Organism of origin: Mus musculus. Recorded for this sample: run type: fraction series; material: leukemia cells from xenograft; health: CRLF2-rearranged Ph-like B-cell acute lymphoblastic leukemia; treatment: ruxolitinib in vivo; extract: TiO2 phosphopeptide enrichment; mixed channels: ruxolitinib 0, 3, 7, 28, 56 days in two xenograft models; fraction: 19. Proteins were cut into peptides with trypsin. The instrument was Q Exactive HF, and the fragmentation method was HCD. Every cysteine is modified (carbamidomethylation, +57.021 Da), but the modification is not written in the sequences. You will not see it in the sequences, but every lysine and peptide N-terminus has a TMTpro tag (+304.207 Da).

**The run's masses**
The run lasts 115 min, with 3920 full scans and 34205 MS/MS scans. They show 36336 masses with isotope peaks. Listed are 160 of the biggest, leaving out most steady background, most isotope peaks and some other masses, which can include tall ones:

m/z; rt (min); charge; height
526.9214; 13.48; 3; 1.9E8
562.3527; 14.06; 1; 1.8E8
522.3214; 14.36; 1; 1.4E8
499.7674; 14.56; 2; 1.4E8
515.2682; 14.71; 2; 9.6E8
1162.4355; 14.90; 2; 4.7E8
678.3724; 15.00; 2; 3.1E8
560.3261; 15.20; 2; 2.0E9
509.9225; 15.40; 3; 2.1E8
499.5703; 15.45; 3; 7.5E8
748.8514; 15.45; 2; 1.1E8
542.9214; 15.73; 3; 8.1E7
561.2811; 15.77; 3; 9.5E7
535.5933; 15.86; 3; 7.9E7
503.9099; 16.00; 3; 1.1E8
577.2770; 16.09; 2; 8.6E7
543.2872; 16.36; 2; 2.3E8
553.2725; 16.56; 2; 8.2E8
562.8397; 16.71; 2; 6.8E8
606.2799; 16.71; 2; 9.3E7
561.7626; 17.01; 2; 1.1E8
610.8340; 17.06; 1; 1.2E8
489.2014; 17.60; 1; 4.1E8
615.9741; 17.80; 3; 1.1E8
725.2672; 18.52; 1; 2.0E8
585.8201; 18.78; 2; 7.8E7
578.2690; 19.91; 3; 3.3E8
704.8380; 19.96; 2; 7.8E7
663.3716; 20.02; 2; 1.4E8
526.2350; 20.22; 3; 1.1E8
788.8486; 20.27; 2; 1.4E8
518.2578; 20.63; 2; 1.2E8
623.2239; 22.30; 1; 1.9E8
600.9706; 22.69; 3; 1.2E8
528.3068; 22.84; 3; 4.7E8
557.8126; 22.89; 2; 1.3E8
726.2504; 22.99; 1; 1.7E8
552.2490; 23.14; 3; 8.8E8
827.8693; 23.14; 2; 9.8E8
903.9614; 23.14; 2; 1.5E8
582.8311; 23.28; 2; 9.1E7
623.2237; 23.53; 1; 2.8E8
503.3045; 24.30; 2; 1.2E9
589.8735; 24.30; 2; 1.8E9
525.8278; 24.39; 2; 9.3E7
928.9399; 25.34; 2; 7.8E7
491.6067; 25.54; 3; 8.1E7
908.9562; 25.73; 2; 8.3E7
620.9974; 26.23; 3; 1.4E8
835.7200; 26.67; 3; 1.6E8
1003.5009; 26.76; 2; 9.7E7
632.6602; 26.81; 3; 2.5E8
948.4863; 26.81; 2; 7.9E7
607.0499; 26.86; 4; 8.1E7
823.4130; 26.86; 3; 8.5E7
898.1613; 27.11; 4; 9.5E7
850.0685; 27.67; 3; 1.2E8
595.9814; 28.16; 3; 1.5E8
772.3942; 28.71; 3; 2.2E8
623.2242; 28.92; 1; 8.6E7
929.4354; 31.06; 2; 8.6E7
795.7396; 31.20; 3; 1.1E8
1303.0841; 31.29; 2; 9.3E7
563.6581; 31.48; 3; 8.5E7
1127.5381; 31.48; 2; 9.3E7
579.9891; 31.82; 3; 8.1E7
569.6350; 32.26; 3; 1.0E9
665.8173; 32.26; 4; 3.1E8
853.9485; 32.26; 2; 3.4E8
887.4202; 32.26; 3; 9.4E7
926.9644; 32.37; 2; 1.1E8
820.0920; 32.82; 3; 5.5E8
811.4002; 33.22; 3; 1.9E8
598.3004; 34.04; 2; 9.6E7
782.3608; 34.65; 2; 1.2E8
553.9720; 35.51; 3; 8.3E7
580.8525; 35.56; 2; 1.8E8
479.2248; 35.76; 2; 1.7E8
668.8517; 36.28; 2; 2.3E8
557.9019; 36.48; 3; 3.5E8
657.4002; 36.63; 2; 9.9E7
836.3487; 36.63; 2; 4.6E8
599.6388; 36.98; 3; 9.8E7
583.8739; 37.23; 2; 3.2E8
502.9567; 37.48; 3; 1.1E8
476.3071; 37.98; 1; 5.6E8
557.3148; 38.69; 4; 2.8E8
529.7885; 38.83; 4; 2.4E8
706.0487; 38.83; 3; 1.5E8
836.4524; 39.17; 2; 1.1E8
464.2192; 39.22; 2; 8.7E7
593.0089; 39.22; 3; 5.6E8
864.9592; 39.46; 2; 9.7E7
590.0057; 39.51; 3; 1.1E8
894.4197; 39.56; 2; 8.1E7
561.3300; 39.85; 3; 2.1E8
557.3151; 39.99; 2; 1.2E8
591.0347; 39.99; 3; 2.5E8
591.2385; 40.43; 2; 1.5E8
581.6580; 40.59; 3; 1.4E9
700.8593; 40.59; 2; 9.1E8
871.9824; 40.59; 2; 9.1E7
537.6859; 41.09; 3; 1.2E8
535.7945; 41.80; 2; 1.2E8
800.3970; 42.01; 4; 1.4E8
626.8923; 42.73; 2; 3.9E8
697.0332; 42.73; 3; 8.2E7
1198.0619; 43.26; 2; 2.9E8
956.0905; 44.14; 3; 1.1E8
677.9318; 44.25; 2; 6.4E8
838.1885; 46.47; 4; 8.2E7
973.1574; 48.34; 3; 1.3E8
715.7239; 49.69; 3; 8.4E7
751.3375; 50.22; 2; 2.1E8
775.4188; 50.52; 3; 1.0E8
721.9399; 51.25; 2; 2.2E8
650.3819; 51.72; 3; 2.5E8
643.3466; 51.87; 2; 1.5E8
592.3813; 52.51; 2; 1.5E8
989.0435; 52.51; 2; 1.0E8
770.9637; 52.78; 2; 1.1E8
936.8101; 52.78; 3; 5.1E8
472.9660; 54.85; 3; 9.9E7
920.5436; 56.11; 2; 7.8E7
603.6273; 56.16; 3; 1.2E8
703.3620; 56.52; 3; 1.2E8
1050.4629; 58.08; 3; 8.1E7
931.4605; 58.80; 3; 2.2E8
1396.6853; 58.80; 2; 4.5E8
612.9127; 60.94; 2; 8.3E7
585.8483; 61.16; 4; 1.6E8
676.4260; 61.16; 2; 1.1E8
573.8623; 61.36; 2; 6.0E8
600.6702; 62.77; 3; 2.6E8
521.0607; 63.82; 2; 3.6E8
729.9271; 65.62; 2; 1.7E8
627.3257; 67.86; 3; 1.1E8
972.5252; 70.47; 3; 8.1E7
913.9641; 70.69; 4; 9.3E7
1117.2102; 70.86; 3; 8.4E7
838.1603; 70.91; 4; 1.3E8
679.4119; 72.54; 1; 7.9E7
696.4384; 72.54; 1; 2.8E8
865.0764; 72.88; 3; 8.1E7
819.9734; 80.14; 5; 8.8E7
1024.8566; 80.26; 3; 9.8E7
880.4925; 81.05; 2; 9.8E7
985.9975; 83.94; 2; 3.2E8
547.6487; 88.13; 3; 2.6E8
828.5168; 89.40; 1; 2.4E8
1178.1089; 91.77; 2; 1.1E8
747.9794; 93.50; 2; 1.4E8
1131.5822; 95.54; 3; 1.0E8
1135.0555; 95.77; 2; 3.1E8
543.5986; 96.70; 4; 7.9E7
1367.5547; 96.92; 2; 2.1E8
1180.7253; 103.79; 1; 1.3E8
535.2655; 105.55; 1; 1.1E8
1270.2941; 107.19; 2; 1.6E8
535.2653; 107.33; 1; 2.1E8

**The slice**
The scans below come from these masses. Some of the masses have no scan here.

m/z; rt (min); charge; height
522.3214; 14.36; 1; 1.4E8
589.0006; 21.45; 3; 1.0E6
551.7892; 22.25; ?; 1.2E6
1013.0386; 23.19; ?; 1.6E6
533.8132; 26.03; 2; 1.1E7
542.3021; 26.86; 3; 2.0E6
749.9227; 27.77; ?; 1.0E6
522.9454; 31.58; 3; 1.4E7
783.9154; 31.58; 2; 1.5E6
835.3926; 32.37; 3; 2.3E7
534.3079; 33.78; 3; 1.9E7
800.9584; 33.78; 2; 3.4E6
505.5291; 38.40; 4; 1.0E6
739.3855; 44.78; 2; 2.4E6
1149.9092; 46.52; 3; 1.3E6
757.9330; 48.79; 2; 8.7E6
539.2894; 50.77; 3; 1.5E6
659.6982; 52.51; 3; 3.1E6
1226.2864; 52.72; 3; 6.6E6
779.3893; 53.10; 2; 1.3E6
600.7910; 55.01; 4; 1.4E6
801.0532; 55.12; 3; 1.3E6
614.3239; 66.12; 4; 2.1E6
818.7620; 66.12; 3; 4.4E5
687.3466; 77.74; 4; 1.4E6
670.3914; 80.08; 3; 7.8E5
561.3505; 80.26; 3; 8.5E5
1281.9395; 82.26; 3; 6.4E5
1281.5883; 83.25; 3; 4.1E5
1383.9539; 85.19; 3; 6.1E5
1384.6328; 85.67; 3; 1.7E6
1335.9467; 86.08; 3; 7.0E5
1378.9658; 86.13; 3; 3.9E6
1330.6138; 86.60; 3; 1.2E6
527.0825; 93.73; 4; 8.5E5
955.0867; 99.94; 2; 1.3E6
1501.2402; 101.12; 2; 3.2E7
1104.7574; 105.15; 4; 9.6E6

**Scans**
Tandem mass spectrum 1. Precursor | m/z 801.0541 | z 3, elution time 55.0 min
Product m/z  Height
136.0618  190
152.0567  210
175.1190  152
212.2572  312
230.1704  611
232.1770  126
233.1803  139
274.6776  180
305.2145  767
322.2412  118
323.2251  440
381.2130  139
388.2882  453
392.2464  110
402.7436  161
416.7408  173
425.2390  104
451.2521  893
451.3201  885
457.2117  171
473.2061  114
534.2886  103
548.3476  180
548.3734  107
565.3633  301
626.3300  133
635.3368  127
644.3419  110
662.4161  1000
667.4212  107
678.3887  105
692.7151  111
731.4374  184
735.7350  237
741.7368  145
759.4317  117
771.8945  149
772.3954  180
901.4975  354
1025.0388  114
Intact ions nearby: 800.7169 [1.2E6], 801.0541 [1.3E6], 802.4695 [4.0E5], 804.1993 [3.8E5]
Interpretation: SRFHS(+79.97)PSTTWS(+79.97)PNK selected as M+1 70%
Matched peaks:
y1: 451.32
y2: 565.36
y3: 662.42
b1: 392.25
b2: 548.35
b2++: 274.68
b4++: 416.74
y4-H3PO4: 731.44
b3-NH3: 678.39
b5-H3PO4: 901.50
b5-H3PO4++: 451.25
b9-H3PO4++: 644.34
a3: 667.42
tag ion: 305.21

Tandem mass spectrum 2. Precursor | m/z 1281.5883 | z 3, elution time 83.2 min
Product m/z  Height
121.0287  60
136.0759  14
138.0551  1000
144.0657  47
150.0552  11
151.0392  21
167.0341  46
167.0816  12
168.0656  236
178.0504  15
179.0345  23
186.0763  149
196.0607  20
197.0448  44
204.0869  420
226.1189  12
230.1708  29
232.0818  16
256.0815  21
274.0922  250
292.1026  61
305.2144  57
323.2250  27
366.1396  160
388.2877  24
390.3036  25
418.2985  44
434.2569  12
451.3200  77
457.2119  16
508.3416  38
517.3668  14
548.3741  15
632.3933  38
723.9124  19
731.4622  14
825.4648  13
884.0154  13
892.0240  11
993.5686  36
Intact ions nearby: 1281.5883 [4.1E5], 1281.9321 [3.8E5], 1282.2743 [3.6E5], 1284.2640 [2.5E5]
Interpretation: IVDVNLTSEGK, glycosylated (about 2060 Da of glycan, composition uncertain) 90%
Matched peaks:
y1: 451.32
y2: 508.34
y5: 825.46
b1: 418.30
b2: 517.37
b3: 632.39
b4: 731.46
a1: 390.30
oxonium HexNAc fragment: 138.06
oxonium HexNAc fragment: 144.07
oxonium HexNAc-2H2O: 168.07
oxonium HexNAc-H2O: 186.08
oxonium HexNAc: 204.09
oxonium NeuAc-H2O: 274.09
oxonium NeuAc: 292.10
oxonium HexHexNAc: 366.14
Y0++: 892.02
Y1++: 993.57
tag ion: 305.21

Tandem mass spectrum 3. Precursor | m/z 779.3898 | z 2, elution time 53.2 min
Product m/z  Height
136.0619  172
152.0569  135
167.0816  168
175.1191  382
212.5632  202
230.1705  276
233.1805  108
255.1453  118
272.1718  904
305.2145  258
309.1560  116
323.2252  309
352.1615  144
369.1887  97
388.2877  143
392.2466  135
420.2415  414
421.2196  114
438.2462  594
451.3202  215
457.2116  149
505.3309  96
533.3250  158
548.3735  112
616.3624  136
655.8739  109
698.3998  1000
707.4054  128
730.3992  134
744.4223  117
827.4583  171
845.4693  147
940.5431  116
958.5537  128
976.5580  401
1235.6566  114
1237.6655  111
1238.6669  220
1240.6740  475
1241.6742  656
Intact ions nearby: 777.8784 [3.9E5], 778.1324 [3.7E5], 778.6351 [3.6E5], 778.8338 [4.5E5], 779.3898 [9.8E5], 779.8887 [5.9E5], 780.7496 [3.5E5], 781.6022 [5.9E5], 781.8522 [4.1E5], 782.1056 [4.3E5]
Interpretation: DLM(+15.99)QTLPS(+79.97)PR 98%
Matched peaks:
y1: 175.12
y2: 272.17
b1: 420.24
b2: 533.33
y2-NH3: 255.15
y4-H3PO4: 438.25
b3-CH4SO: 616.36
b4-CH4SO: 744.42
b5-CH4SO: 845.47
b6-CH4SO: 958.55
a1: 392.25
a2: 505.33
precursor-H3PO4++: 730.40
tag ion: 305.21

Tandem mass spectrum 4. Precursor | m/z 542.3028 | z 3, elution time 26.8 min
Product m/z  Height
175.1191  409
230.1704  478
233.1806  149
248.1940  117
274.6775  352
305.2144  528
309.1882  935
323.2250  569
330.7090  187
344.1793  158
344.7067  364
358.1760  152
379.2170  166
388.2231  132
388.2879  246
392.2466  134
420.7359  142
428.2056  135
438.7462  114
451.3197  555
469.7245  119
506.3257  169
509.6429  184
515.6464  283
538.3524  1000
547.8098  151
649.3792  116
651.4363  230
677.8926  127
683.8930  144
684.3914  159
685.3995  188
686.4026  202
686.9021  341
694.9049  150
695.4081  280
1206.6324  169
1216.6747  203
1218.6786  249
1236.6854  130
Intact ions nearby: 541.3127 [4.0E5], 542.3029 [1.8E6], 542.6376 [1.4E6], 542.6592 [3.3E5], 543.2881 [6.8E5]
Interpretation: SRS(+79.97)ASTISK 99%
Matched peaks:
y1: 451.32
y2: 538.35
y3: 651.44
b1: 392.25
b2++: 274.68
b3++: 358.18
b3-H3PO4++: 309.19
b4-H3PO4++: 344.71
b5-H3PO4++: 388.22
b5-H2O++: 428.21
b6-H3PO4++: 438.75
precursor-H3PO4+++: 509.64
tag ion: 305.21

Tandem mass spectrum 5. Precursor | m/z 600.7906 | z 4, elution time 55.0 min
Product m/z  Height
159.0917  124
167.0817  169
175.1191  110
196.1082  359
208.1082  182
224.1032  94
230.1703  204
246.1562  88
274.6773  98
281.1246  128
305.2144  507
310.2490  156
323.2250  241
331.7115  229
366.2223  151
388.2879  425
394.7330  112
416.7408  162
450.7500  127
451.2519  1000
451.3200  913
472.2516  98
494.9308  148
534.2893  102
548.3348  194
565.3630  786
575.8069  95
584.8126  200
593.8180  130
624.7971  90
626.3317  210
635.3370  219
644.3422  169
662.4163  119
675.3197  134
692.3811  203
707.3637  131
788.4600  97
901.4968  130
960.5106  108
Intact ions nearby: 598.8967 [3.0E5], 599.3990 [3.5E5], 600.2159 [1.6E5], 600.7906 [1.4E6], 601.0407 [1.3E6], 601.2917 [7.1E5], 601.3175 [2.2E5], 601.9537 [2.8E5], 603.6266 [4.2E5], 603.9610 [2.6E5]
Interpretation: SRFHS(+79.97)PSTTWS(+79.97)PNK 98%
Matched peaks:
y1: 451.32
y2: 565.36
y3: 662.42
y3++: 331.71
b2++: 274.68
b4++: 416.74
y2-NH3: 548.33
y4-H3PO4++: 366.22
b5-H3PO4: 901.50
b5-H3PO4++: 451.25
b8-H3PO4++: 593.82
b9-H3PO4++: 644.34
imm(W): 159.09
tag ion: 305.21

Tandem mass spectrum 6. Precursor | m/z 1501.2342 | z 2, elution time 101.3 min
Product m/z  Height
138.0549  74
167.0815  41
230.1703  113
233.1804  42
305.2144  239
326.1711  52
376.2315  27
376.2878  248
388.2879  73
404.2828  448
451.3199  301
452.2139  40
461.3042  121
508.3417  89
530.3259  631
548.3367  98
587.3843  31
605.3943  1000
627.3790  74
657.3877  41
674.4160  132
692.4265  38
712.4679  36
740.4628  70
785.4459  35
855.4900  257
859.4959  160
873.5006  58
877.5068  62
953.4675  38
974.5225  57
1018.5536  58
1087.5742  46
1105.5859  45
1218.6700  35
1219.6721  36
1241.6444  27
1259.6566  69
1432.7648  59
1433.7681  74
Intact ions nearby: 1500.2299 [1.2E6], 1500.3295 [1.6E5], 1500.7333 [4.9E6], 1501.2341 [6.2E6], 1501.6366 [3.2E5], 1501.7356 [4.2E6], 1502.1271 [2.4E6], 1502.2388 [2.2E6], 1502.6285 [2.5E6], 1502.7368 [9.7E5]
Interpretation: VGS(+79.97)PLDYSLVDLPS(+79.97)TNGQSPGK selected as M+2 40% / VGS(+79.97)PLDYSLVDLPSTNGQS(+79.97)PGK selected as M+2 35% / VGS(+79.97)PLDYSLVDLPST(+79.97)NGQSPGK selected as M+2 15%
The fragments leave the site open.
Matched peaks (top candidate):
y1: 451.32
y2: 508.34
y3: 605.39
y4: 692.43
y6: 877.51
b1: 404.28
b2: 461.30
b6: 953.47
y3-H2O: 587.38
y4-H2O: 674.42
y6-H2O: 859.50
y7-NH3: 974.52
b3-H3PO4: 530.33
b4-H3PO4: 627.38
b5-H3PO4: 740.46
b6-H3PO4: 855.49
b7-H3PO4: 1018.55
b8-H3PO4: 1105.59
b9-H3PO4: 1218.67
b11-H3PO4: 1432.76
a1: 376.29
PLD internal: 326.17
tag ion: 305.21
b9-H3PO4 isotope: 1219.67
b11-H3PO4 isotope: 1433.77

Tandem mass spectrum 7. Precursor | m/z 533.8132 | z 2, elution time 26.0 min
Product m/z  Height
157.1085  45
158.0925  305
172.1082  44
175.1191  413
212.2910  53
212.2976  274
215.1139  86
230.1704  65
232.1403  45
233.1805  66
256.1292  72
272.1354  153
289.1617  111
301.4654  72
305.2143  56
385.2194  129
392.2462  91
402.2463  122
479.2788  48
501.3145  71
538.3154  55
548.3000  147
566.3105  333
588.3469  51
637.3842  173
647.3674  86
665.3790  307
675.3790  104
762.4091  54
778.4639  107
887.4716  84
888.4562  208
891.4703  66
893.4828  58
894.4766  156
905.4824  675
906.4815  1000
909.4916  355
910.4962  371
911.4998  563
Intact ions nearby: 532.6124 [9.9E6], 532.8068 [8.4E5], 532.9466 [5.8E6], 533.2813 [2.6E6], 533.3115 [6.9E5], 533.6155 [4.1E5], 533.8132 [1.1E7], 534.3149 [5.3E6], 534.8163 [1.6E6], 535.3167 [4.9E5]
Interpretation: SSSVLGGR 99%
Matched peaks:
y1: 175.12
y2: 232.14
y3: 289.16
y4: 402.25
y5: 501.31
y6: 588.35
y7: 675.38
b1: 392.25
b2: 479.28
b3: 566.31
b4: 665.38
b5: 778.46
y1-H2O: 157.11
y1-NH3: 158.09
y2-NH3: 215.11
y3-NH3: 272.14
y4-NH3: 385.22
b3-H2O: 548.30
b4-H2O: 647.37
a3: 538.32
a4: 637.38
tag ion: 305.21

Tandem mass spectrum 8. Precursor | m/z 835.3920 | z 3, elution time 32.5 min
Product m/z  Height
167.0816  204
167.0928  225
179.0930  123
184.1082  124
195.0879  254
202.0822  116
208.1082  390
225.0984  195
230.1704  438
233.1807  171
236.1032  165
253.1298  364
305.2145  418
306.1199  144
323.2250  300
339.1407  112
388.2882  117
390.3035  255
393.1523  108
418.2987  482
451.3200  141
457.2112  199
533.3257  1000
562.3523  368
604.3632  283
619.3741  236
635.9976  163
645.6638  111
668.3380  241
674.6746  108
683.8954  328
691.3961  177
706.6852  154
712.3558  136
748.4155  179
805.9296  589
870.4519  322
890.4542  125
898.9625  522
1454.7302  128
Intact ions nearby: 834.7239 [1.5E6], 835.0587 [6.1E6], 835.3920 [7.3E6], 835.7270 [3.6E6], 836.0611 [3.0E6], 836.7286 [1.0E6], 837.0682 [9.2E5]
Interpretation: IDASKNEEDEGHSNSS(+79.97)P 60% / IDASKNEEDEGHSNS(+79.97)SP 20% / IDASKNEEDEGHS(+79.97)NSSP 10%
The fragments leave the site open.
Matched peaks (top candidate):
b1: 418.30
b2: 533.33
b3: 604.36
b4: 691.40
b5++: 562.35
b6++: 619.37
b7++: 683.90
b8++: 748.42
b9++: 805.93
b10++: 870.45
b11++: 898.96
b11-NH3++: 890.45
a1: 390.30
GH-CO internal: 167.09
GH internal: 195.09
SN internal: 202.08
HS internal: 225.10
HSN internal: 339.14
tag ion: 305.21

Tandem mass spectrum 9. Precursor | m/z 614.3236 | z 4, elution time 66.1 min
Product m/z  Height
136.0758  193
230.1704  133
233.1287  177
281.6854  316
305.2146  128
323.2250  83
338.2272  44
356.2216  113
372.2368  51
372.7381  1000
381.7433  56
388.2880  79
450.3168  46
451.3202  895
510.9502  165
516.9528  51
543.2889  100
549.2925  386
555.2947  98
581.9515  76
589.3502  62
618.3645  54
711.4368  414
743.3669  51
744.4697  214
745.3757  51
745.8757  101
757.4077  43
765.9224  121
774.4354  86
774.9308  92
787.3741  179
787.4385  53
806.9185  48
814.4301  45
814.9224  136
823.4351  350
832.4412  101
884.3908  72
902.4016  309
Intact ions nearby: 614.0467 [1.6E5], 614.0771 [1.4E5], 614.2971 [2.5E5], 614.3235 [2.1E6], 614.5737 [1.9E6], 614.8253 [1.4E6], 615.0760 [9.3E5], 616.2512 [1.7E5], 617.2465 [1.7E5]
Interpretation: TRLS(+79.97)PPRASYDDPYK 98%
Matched peaks:
y1: 451.32
y3: 711.44
y3++: 356.22
y11++: 806.92
b2++: 281.69
b3++: 338.23
b12+++: 581.95
b4-H3PO4: 744.47
b4-H3PO4++: 372.74
b11-H3PO4++: 765.92
b12-H3PO4++: 823.44
imm(Y): 136.08
tag ion: 305.21

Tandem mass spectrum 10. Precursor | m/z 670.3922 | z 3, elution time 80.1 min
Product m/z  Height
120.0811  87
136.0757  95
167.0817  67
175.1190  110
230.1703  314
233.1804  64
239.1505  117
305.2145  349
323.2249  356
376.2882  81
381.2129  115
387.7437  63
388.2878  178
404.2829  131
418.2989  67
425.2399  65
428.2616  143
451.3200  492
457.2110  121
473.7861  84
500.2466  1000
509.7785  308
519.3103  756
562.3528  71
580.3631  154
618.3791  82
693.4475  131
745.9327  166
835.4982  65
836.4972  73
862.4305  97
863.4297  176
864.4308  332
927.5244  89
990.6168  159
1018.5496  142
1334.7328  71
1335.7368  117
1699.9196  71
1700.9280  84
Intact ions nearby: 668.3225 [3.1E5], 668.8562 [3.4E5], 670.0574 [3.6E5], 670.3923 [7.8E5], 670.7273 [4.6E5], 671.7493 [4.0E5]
Interpretation: VDVREDPSILEK selected as M+1 99%
Matched peaks:
y1: 451.32
y2: 580.36
y3: 693.45
y6: 990.62
b1: 404.28
b2: 519.31
b3: 618.38
b4++: 387.74
b6: 1018.55
b6++: 509.78
y2-H2O: 562.35
a1: 376.29
DVRE internal: 500.25
tag ion: 305.21

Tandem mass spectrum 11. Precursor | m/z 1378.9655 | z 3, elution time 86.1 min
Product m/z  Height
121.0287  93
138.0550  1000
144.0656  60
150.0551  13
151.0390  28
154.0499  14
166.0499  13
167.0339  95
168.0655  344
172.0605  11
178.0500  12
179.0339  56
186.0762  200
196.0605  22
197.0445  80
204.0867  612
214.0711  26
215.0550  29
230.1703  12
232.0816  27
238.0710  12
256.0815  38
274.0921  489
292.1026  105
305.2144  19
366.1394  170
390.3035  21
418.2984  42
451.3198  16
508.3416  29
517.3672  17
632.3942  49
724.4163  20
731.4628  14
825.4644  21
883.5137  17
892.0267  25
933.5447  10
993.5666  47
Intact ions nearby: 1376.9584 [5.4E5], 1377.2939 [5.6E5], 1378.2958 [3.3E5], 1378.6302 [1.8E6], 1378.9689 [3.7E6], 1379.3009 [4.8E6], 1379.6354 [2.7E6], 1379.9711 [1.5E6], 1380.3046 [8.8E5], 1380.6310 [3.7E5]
Interpretation: IVDVNLTSEGK with an N-glycan of about 2352 Da, composition not settled 90%
Matched peaks:
y1: 451.32
y2: 508.34
y4: 724.42
y5: 825.46
b1: 418.30
b2: 517.37
b3: 632.39
b4: 731.46
a1: 390.30
oxonium HexNAc fragment: 138.06
oxonium HexNAc fragment: 144.07
oxonium HexNAc-2H2O: 168.07
oxonium HexNAc-H2O: 186.08
oxonium HexNAc: 204.09
oxonium NeuAc-H2O: 274.09
oxonium NeuAc: 292.10
oxonium HexHexNAc: 366.14
Y0++: 892.03
Y1++: 993.57
tag ion: 305.21

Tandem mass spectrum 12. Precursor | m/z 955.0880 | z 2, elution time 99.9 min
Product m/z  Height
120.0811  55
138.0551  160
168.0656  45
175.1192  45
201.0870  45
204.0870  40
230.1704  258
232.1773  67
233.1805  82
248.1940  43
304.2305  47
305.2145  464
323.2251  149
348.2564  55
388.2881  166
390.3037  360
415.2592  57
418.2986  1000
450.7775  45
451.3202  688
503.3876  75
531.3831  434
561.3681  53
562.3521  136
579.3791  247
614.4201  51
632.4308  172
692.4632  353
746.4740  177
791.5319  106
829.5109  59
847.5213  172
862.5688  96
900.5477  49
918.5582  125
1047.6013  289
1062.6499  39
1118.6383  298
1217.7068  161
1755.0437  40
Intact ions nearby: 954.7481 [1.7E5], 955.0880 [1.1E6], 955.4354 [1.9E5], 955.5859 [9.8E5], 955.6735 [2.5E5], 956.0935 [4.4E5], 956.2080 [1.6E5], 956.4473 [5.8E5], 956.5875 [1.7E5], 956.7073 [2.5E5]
Interpretation: LITNTAEAVLQK 99%
Matched peaks:
y1: 451.32
y2: 579.38
y3: 692.46
y4: 791.53
y5: 862.57
y7: 1062.65
b1: 418.30
b2: 531.38
b3: 632.43
b4: 746.47
b5: 847.52
b6: 918.56
b7: 1047.60
b8: 1118.64
b9: 1217.71
y2-H2O: 561.37
y2-NH3: 562.35
b3-H2O: 614.42
b5-H2O: 829.51
b6-H2O: 900.55
a1: 390.30
a2: 503.39
AE internal: 201.09
tag ion: 305.21

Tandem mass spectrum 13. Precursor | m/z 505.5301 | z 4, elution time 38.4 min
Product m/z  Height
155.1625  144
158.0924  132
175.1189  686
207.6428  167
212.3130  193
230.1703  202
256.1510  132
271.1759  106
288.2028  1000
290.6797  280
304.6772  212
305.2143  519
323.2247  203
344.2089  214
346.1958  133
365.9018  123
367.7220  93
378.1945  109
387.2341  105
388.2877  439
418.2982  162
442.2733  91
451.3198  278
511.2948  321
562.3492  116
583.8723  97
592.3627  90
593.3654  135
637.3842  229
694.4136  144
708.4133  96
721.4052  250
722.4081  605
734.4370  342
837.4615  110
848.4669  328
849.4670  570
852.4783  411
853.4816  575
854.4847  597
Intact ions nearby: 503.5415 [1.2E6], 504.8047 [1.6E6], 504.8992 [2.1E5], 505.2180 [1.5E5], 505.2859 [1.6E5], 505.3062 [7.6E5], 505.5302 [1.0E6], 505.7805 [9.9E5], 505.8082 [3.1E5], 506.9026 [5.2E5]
Interpretation: HS(+79.97)PM(+15.99)KPGEK 99%
Matched peaks:
y1: 451.32
y3: 637.38
y4: 734.44
y4++: 367.72
y5++: 583.87
b1: 442.27
y2-H2O: 562.35
b2-H3PO4: 511.29
b2-H3PO4++: 256.15
b3-H3PO4++: 304.68
b4-H3PO4++: 378.19
tag ion: 305.21

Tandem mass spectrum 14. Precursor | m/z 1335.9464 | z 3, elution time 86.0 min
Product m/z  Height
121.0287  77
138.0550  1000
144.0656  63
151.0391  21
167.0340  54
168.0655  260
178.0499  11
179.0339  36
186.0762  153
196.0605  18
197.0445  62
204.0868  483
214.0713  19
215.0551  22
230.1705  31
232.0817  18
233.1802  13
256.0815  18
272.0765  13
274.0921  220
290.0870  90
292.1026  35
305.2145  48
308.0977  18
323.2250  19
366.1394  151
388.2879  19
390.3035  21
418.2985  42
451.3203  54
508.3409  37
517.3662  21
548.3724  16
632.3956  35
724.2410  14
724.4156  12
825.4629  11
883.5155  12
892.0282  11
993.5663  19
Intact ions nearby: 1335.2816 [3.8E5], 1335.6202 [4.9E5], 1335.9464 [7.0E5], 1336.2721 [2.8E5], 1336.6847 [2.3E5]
Interpretation: IVDVN(+2220.77)LTSEGK selected as M+2 90%
Matched peaks:
y1: 451.32
y2: 508.34
y4: 724.42
y5: 825.46
b1: 418.30
b2: 517.37
b3: 632.40
a1: 390.30
oxonium HexNAc fragment: 138.06
oxonium HexNAc fragment: 144.07
oxonium HexNAc-2H2O: 168.07
oxonium HexNAc-H2O: 186.08
oxonium HexNAc: 204.09
oxonium NeuAc-H2O: 274.09
oxonium NeuGc-H2O: 290.09
oxonium NeuAc: 292.10
oxonium NeuGc: 308.10
oxonium HexHexNAc: 366.14
Y0++: 892.03
Y1++: 993.57
tag ion: 305.21

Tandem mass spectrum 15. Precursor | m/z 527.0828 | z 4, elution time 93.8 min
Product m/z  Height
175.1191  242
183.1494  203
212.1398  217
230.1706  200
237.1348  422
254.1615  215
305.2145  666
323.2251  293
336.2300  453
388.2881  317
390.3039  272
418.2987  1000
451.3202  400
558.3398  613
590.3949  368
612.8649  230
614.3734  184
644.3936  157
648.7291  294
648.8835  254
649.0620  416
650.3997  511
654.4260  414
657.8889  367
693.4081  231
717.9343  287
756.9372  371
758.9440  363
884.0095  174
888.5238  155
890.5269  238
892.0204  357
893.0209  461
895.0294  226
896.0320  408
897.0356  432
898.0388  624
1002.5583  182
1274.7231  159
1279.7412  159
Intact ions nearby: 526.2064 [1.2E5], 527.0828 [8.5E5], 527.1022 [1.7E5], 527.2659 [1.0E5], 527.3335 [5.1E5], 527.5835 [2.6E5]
Interpretation: LPRPLTSSASAIRK 99%
Matched peaks:
y1: 451.32
y9++: 612.86
y11++: 717.93
b1: 418.30
b3++: 336.23
b9++: 614.37
b10++: 657.89
b11++: 693.41
y2-NH3: 590.39
b3-NH3: 654.43
b10-H2O++: 648.88
a1: 390.30
tag ion: 305.21

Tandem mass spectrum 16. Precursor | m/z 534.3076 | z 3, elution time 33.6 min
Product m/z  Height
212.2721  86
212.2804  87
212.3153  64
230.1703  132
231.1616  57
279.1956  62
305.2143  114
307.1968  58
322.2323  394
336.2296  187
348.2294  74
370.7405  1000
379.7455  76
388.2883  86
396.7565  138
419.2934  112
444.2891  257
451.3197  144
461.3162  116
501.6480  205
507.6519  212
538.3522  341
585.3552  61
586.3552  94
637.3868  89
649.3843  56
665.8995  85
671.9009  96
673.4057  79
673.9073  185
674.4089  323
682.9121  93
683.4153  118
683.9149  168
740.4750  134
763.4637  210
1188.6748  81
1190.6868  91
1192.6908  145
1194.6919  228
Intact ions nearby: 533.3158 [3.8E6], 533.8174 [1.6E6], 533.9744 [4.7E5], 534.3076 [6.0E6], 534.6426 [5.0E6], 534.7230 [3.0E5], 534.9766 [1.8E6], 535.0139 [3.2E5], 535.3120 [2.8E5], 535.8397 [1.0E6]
Interpretation: RPLS(+79.97)PQSK 95%
Matched peaks:
y1: 451.32
y2: 538.35
y4: 763.46
b1: 461.32
b1++: 231.16
b3++: 336.23
y3-NH3: 649.38
b4-H3PO4: 740.48
b4-H3PO4++: 370.74
precursor-H3PO4+++: 501.65
tag ion: 305.21

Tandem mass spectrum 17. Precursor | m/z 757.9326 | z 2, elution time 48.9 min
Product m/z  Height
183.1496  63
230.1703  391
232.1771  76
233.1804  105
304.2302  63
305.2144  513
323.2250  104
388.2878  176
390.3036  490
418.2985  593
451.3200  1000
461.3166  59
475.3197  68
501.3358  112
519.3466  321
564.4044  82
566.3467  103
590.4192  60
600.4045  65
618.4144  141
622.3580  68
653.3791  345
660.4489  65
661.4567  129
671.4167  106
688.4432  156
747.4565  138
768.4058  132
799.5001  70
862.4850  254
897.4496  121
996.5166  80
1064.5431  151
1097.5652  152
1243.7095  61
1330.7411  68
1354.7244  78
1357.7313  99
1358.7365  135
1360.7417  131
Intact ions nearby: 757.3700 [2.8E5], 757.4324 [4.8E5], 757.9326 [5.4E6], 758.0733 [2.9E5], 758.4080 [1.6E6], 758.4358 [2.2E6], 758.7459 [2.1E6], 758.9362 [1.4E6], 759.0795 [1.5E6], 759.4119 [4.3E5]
Interpretation: ITVEDSDK 99%
Matched peaks:
y1: 451.32
y2: 566.35
y3: 653.38
y4: 768.41
y5: 897.45
y6: 996.52
y7: 1097.57
b1: 418.30
b2: 519.35
b3: 618.41
b4: 747.46
b5: 862.49
b7: 1064.54
b2-H2O: 501.34
b3-H2O: 600.40
a1: 390.30
a3: 590.42
tag ion: 305.21

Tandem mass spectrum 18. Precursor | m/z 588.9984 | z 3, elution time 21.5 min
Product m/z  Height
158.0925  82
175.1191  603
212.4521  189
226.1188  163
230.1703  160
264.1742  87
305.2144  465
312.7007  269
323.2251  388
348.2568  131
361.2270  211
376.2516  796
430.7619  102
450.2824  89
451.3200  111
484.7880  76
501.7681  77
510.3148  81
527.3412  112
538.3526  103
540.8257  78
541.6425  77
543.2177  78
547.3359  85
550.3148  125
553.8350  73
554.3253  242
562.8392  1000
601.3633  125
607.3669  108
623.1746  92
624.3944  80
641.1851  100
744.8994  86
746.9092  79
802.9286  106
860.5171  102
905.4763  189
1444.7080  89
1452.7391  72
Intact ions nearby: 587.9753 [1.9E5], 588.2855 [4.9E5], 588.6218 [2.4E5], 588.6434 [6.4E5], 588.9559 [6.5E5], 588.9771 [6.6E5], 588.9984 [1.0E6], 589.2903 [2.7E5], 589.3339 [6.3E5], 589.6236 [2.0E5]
Interpretation: DRSQNPPQSK 90%
Matched peaks:
y1: 451.32
y2: 538.35
y5: 860.52
y5++: 430.76
b5: 905.48
b6++: 501.77
tag ion: 305.21

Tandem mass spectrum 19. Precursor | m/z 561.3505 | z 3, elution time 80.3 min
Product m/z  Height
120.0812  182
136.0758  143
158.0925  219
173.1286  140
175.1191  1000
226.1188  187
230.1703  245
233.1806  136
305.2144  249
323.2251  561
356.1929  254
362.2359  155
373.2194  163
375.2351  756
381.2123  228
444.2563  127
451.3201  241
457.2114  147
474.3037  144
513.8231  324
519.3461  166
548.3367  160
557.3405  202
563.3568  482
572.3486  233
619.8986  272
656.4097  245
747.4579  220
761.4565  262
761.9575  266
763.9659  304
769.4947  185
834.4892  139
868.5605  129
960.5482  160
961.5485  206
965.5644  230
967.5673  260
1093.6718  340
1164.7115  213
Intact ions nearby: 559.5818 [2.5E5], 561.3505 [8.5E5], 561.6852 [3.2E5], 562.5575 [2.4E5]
Interpretation: GRAPQVLVLAPTR 99%
Matched peaks:
y1: 175.12
y3: 373.22
y4: 444.26
y5: 557.34
y6: 656.41
y7: 769.49
y8: 868.56
y10: 1093.67
y11: 1164.71
b1: 362.24
b7++: 513.82
b8++: 563.36
b9++: 619.90
y1-NH3: 158.09
y3-NH3: 356.19
b3-NH3: 572.35
PQ internal: 226.12
tag ion: 305.21

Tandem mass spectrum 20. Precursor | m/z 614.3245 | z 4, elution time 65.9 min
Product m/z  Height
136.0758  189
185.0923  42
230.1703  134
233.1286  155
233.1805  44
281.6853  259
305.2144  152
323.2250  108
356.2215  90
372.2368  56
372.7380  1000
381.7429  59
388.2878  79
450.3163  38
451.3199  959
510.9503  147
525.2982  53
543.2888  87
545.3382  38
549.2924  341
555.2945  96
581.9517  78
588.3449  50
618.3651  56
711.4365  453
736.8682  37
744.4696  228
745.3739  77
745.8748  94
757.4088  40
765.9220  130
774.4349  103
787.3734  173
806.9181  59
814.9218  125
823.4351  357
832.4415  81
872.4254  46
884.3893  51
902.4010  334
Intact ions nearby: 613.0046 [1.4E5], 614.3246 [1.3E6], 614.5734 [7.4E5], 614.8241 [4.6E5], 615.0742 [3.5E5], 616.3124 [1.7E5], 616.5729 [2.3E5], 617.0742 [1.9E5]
The same precursor as scan 9 and at about the same time. The peaks in common include that scan's b2++, b12+++, y1, y3, y3++ and y11++.
Interpretation: TRLS(+79.97)PPRASYDDPYK 90%
Matched peaks:
y1: 451.32
y3: 711.44
y3++: 356.22
y11++: 806.92
b2++: 281.69
b12++: 872.43
b12+++: 581.95
b2-NH3: 545.34
b4-H3PO4: 744.47
b4-H3PO4++: 372.74
b11-H3PO4++: 765.92
b12-H3PO4++: 823.44
imm(Y): 136.08
tag ion: 305.21

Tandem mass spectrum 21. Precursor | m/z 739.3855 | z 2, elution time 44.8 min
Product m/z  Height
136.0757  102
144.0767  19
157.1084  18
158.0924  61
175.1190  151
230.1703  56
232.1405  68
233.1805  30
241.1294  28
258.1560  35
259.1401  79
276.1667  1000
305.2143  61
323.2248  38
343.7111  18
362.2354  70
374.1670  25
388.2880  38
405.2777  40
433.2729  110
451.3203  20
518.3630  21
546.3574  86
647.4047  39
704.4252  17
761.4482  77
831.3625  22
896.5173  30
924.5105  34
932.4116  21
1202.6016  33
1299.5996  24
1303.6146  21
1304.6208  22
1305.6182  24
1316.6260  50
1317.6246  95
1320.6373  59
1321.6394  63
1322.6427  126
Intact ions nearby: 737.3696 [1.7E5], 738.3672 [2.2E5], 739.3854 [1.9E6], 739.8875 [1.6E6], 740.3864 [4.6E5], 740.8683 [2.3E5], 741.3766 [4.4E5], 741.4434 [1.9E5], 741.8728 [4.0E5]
Interpretation: GALTGGYYDTR 99%
Matched peaks:
y1: 175.12
y2: 276.17
y7: 831.36
y8: 932.41
b1: 362.24
b2: 433.27
b3: 546.36
b4: 647.40
b5: 704.43
b6: 761.45
b7: 924.51
b9: 1202.60
y1-H2O: 157.11
y1-NH3: 158.09
y2-H2O: 258.16
y2-NH3: 259.14
y3-NH3: 374.17
a2: 405.28
a3: 518.36
a7: 896.52
imm(Y): 136.08
tag ion: 305.21

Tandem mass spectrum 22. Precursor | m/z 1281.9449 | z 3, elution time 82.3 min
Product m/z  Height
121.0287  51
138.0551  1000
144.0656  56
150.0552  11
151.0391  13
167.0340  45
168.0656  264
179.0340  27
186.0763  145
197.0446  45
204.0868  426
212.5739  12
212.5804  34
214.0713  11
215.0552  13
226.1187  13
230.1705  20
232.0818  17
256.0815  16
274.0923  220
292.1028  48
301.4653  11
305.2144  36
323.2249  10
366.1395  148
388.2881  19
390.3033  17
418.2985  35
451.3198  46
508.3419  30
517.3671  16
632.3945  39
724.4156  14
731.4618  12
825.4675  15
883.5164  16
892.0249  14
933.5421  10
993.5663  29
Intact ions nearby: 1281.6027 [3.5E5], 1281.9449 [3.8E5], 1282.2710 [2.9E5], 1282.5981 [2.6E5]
Interpretation: IVDVNLTSEGK carrying about 2061 Da of N-glycan of unsettled composition 90%
Matched peaks:
y1: 451.32
y2: 508.34
y4: 724.42
y5: 825.47
b1: 418.30
b2: 517.37
b3: 632.39
b4: 731.46
a1: 390.30
oxonium HexNAc fragment: 138.06
oxonium HexNAc fragment: 144.07
oxonium HexNAc-2H2O: 168.07
oxonium HexNAc-H2O: 186.08
oxonium HexNAc: 204.09
oxonium HexHexNAc: 366.14
Y0++: 892.02
Y1++: 993.57
tag ion: 305.21

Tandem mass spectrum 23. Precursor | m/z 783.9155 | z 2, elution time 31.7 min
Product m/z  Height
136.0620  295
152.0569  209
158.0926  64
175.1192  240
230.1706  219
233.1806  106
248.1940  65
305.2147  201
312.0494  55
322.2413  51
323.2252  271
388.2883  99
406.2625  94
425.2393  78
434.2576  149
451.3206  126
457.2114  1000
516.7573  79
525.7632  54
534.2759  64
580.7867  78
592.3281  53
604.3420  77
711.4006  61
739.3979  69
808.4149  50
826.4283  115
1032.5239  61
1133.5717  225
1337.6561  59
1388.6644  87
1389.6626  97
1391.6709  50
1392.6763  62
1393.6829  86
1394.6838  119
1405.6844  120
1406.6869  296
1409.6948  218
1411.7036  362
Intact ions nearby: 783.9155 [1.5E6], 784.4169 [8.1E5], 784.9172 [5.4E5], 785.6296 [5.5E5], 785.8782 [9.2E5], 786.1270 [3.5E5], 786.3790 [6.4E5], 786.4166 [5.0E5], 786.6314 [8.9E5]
Interpretation: ETGFSHSQITR 99%
Matched peaks:
y1: 175.12
y5: 604.34
y9: 1032.52
y10: 1133.57
b1: 434.26
b3: 592.33
b4: 739.40
b5: 826.43
b7++: 525.76
y1-NH3: 158.09
b5-H2O: 808.41
b8-H2O++: 580.79
a1: 406.26
a4: 711.40
tag ion: 305.21

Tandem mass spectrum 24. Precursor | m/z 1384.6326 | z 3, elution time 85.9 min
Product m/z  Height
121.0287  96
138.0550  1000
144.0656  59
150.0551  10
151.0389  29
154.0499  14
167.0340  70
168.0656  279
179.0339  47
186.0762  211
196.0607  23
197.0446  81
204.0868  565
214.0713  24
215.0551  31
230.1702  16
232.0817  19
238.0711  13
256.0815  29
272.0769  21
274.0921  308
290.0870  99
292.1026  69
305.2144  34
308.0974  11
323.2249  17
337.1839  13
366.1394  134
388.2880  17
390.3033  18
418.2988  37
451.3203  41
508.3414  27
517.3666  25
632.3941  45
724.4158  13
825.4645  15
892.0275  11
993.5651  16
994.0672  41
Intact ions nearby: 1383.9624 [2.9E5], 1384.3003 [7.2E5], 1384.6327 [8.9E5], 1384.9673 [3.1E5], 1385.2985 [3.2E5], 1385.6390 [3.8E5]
Interpretation: IVDVNLTSEGK with an N-glycan of about 2368 Da, composition not settled, taking the precursor as the M+1 isotope peak 90%
Matched peaks:
y1: 451.32
y2: 508.34
y4: 724.42
y5: 825.46
b1: 418.30
b2: 517.37
b3: 632.39
a1: 390.30
oxonium HexNAc fragment: 138.06
oxonium HexNAc fragment: 144.07
oxonium HexNAc-2H2O: 168.07
oxonium HexNAc-H2O: 186.08
oxonium HexNAc: 204.09
oxonium NeuAc-H2O: 274.09
oxonium NeuAc: 292.10
oxonium HexHexNAc: 366.14
Y0++: 892.03
Y1++: 993.57
tag ion: 305.21

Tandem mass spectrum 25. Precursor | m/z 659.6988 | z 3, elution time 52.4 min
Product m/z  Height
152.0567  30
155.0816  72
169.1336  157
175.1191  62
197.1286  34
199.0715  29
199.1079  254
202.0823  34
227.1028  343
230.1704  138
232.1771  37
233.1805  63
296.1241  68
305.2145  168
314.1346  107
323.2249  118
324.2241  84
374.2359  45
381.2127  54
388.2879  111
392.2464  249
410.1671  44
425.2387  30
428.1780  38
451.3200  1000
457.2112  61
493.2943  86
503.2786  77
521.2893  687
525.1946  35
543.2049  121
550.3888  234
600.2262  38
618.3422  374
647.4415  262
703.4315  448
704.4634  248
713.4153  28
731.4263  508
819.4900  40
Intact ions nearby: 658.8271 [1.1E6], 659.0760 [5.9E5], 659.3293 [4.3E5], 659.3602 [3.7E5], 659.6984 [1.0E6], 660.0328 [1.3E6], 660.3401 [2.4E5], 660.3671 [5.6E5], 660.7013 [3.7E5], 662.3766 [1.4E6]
Interpretation: unknown

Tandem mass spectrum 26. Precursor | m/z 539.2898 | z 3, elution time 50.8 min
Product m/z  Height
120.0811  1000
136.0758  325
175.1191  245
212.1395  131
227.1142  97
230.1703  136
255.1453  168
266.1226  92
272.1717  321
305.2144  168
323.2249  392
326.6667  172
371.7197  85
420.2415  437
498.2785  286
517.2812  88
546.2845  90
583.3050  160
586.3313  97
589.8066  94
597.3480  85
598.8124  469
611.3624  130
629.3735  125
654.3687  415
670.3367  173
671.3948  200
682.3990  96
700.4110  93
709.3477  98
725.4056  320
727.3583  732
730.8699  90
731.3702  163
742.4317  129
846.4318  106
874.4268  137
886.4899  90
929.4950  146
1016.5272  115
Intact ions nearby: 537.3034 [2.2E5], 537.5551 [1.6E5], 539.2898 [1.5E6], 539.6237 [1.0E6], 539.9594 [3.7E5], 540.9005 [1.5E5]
Interpretation: DYSGFAGVSRPR 99%
Matched peaks:
y1: 175.12
y2: 272.17
y6: 671.39
y7: 742.43
y7++: 371.72
y10++: 517.28
y11++: 598.81
b1: 420.24
b2: 583.31
b3: 670.34
b4: 727.36
b5: 874.43
y2-NH3: 255.15
y4-NH3: 498.28
y5-NH3: 597.35
y6-NH3: 654.37
y7-NH3: 725.41
y9-NH3: 929.50
y10-NH3: 1016.53
y11-H2O++: 589.81
b4-H2O: 709.35
a5: 846.43
imm(F): 120.08
imm(Y): 136.08
tag ion: 305.21

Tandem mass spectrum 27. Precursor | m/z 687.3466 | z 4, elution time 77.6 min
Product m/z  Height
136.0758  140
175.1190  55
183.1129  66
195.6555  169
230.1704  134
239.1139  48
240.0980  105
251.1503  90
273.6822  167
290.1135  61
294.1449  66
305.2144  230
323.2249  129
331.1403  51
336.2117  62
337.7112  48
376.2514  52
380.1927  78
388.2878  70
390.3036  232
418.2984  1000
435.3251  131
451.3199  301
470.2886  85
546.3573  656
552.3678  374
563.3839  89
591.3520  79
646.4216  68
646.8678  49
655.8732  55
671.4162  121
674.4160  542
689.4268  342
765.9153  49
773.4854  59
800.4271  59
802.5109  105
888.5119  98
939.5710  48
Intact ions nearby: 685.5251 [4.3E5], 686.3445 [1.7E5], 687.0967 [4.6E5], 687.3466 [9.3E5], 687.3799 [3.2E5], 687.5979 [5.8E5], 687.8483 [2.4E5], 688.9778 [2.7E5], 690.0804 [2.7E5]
Interpretation: IQQVDCS(+79.97)GYELEHLHTK selected as M+1 98%
Matched peaks:
y1: 451.32
y2: 552.37
y3: 689.43
y4: 802.51
y5: 939.57
y5++: 470.29
y7++: 591.35
y8++: 655.87
y10++: 765.92
b1: 418.30
b2: 546.36
b3: 674.42
b4: 773.49
b5: 888.51
y3-H2O: 671.42
y3-H2O++: 336.21
y8-H2O++: 646.87
y11-H3PO4++: 800.43
a1: 390.30
a3: 646.42
HT internal: 239.11
HL internal: 251.15
LEH internal: 380.19
imm(Y): 136.08
tag ion: 305.21

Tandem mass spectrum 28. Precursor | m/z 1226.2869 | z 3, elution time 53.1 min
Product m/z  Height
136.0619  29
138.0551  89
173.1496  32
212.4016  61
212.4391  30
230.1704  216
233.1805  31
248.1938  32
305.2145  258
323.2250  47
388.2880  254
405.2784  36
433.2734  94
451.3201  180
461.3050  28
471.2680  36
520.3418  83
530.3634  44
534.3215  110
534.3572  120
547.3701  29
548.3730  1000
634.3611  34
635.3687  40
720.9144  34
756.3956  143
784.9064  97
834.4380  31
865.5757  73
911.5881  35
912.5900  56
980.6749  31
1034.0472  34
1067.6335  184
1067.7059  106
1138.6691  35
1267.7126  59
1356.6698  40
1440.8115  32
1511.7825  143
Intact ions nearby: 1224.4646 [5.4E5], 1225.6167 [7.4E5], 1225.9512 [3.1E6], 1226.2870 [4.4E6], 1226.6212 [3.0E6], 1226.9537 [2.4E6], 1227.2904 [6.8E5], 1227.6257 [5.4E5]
Interpretation: QKSDAEEDGVTGS(+79.97)QDEEDSKPK selected as M+1 65% / QKSDAEEDGVT(+79.97)GSQDEEDSKPK selected as M+1 35%
The fragments leave the site open.
Matched peaks (top candidate):
y1: 451.32
y2: 548.37
y3: 980.67
y4: 1067.71
y4++: 534.36
y7: 1440.81
y7++: 720.91
b1: 433.27
b2: 865.58
b4: 1067.63
b4++: 534.32
b5: 1138.67
b6: 1267.71
b6++: 634.36
b8: 1511.78
b8++: 756.40
b9++: 784.91
b10++: 834.44
y2-H2O: 530.36
y14-H3PO4++: 1034.05
a1: 405.28
KS internal: 520.34
KSD internal: 635.37
tag ion: 305.21

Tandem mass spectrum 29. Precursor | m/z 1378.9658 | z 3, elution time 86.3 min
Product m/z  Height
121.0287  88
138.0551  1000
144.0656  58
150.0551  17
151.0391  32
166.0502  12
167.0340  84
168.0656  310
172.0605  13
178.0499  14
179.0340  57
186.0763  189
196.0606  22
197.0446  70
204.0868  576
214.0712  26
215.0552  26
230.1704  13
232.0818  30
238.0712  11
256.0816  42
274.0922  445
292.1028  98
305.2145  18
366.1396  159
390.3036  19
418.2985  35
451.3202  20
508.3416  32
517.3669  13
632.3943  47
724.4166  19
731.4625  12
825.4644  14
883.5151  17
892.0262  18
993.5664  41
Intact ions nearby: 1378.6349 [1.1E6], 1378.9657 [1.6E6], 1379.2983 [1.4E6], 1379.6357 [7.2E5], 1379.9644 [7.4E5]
Interpretation: IVDVNLTSEGK plus an N-glycan near 2352 Da; its composition is open 90%
Matched peaks:
y1: 451.32
y2: 508.34
y4: 724.42
y5: 825.46
b1: 418.30
b2: 517.37
b3: 632.39
b4: 731.46
a1: 390.30
oxonium HexNAc fragment: 138.06
oxonium HexNAc fragment: 144.07
oxonium HexNAc-2H2O: 168.07
oxonium HexNAc-H2O: 186.08
oxonium HexNAc: 204.09
oxonium NeuAc-H2O: 274.09
oxonium NeuAc: 292.10
oxonium HexHexNAc: 366.14
Y0++: 892.03
Y1++: 993.57
tag ion: 305.21

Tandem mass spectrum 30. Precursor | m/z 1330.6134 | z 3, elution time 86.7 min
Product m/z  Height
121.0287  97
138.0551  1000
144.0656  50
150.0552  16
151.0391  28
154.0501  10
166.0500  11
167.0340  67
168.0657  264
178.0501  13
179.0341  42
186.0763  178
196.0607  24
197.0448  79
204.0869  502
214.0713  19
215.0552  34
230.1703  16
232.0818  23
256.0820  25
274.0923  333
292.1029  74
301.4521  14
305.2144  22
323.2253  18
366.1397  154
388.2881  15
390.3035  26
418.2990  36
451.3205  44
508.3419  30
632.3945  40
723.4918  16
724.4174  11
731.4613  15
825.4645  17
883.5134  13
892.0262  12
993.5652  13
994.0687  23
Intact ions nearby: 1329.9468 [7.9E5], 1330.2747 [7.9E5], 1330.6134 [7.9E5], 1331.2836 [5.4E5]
Interpretation: IVDVN(+2204.77)LTSEGK selected as M+2 90%
Matched peaks:
y1: 451.32
y2: 508.34
y4: 724.42
y5: 825.46
b1: 418.30
b3: 632.39
b4: 731.46
a1: 390.30
oxonium HexNAc fragment: 138.06
oxonium HexNAc fragment: 144.07
oxonium HexNAc-2H2O: 168.07
oxonium HexNAc-H2O: 186.08
oxonium HexNAc: 204.09
oxonium NeuAc-H2O: 274.09
oxonium NeuAc: 292.10
oxonium HexHexNAc: 366.14
Y0++: 892.03
Y1++: 993.57
tag ion: 305.21
Y1++ isotope: 994.07

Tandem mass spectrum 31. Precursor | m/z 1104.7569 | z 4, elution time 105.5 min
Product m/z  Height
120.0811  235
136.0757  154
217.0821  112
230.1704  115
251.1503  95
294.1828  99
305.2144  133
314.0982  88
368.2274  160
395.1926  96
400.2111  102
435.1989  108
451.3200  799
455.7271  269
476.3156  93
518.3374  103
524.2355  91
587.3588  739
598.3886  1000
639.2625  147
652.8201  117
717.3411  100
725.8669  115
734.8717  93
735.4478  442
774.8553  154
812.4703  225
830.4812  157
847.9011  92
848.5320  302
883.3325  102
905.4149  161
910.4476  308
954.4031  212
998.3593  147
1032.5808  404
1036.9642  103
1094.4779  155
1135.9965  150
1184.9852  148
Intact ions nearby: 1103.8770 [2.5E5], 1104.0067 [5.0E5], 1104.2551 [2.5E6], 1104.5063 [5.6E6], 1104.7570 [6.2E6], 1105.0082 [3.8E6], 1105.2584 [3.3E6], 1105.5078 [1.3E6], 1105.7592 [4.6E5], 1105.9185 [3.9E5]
Interpretation: none found

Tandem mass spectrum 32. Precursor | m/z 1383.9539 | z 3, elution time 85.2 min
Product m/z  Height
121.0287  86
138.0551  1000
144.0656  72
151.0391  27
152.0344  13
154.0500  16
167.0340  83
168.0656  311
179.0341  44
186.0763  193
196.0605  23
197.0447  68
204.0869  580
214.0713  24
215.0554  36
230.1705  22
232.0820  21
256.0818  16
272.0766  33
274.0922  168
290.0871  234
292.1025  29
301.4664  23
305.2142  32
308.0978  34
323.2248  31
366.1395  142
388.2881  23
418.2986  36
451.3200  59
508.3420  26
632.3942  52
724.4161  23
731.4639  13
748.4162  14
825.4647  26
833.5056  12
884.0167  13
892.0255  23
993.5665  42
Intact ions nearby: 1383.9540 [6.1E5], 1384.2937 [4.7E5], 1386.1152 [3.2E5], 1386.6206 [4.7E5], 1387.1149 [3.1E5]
Interpretation: IVDVNLTSEGK carrying about 2367 Da of N-glycan of unsettled composition 90%
Matched peaks:
y1: 451.32
y2: 508.34
y4: 724.42
y5: 825.46
b1: 418.30
b3: 632.39
b4: 731.46
oxonium HexNAc fragment: 138.06
oxonium HexNAc fragment: 144.07
oxonium HexNAc-2H2O: 168.07
oxonium HexNAc-H2O: 186.08
oxonium HexNAc: 204.09
oxonium NeuAc-H2O: 274.09
oxonium NeuAc: 292.10
oxonium HexHexNAc: 366.14
Y0++: 892.03
Y1++: 993.57
tag ion: 305.21

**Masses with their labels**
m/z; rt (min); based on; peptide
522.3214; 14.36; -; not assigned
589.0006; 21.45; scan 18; DRSQNPPQSK
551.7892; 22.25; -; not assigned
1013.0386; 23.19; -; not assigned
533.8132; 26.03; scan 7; SSSVLGGR
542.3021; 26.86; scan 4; SRS(+79.97)ASTISK
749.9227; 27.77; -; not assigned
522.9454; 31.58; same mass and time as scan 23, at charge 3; ETGFSHSQITR
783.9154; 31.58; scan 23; ETGFSHSQITR
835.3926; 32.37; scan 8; IDASKNEEDEGHSNSS(+79.97)P (site uncertain)
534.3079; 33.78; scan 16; RPLS(+79.97)PQSK
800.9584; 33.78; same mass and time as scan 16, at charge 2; RPLS(+79.97)PQSK
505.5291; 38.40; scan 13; HS(+79.97)PM(+15.99)KPGEK
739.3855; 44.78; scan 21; GALTGGYYDTR
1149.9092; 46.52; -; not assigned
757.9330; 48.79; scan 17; ITVEDSDK
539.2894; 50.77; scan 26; DYSGFAGVSRPR
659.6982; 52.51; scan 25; not assigned
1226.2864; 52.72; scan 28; QKSDAEEDGVTGS(+79.97)QDEEDSKPK selected as M+1 (site uncertain)
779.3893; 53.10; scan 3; DLM(+15.99)QTLPS(+79.97)PR
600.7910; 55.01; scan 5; SRFHS(+79.97)PSTTWS(+79.97)PNK
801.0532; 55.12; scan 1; SRFHS(+79.97)PSTTWS(+79.97)PNK selected as M+1 (uncertain)
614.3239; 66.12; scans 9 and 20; TRLS(+79.97)PPRASYDDPYK
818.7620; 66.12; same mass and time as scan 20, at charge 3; TRLS(+79.97)PPRASYDDPYK
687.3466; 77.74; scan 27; IQQVDCS(+79.97)GYELEHLHTK selected as M+1
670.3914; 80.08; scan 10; VDVREDPSILEK selected as M+1
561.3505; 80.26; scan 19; GRAPQVLVLAPTR
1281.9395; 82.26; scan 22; IVDVNLTSEGK carrying about 2061 Da of N-glycan of unsettled composition
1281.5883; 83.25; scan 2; IVDVNLTSEGK, glycosylated (about 2060 Da of glycan, composition uncertain)
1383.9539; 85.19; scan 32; IVDVNLTSEGK plus an N-glycan near 2367 Da; its composition is open
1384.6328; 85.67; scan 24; IVDVNLTSEGK with an N-glycan of about 2368 Da, composition not settled, taking the precursor as the M+1 isotope peak
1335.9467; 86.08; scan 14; IVDVN(+2220.77)LTSEGK selected as M+2
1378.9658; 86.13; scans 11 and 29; IVDVNLTSEGK, glycosylated (about 2352 Da of glycan, composition uncertain)
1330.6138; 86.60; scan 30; IVDVN(+2204.77)LTSEGK selected as M+2
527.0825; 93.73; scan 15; LPRPLTSSASAIRK
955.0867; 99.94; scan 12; LITNTAEAVLQK
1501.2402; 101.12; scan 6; VGS(+79.97)PLDYSLVDLPS(+79.97)TNGQSPGK selected as M+2 (site uncertain)
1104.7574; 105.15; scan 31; not assigned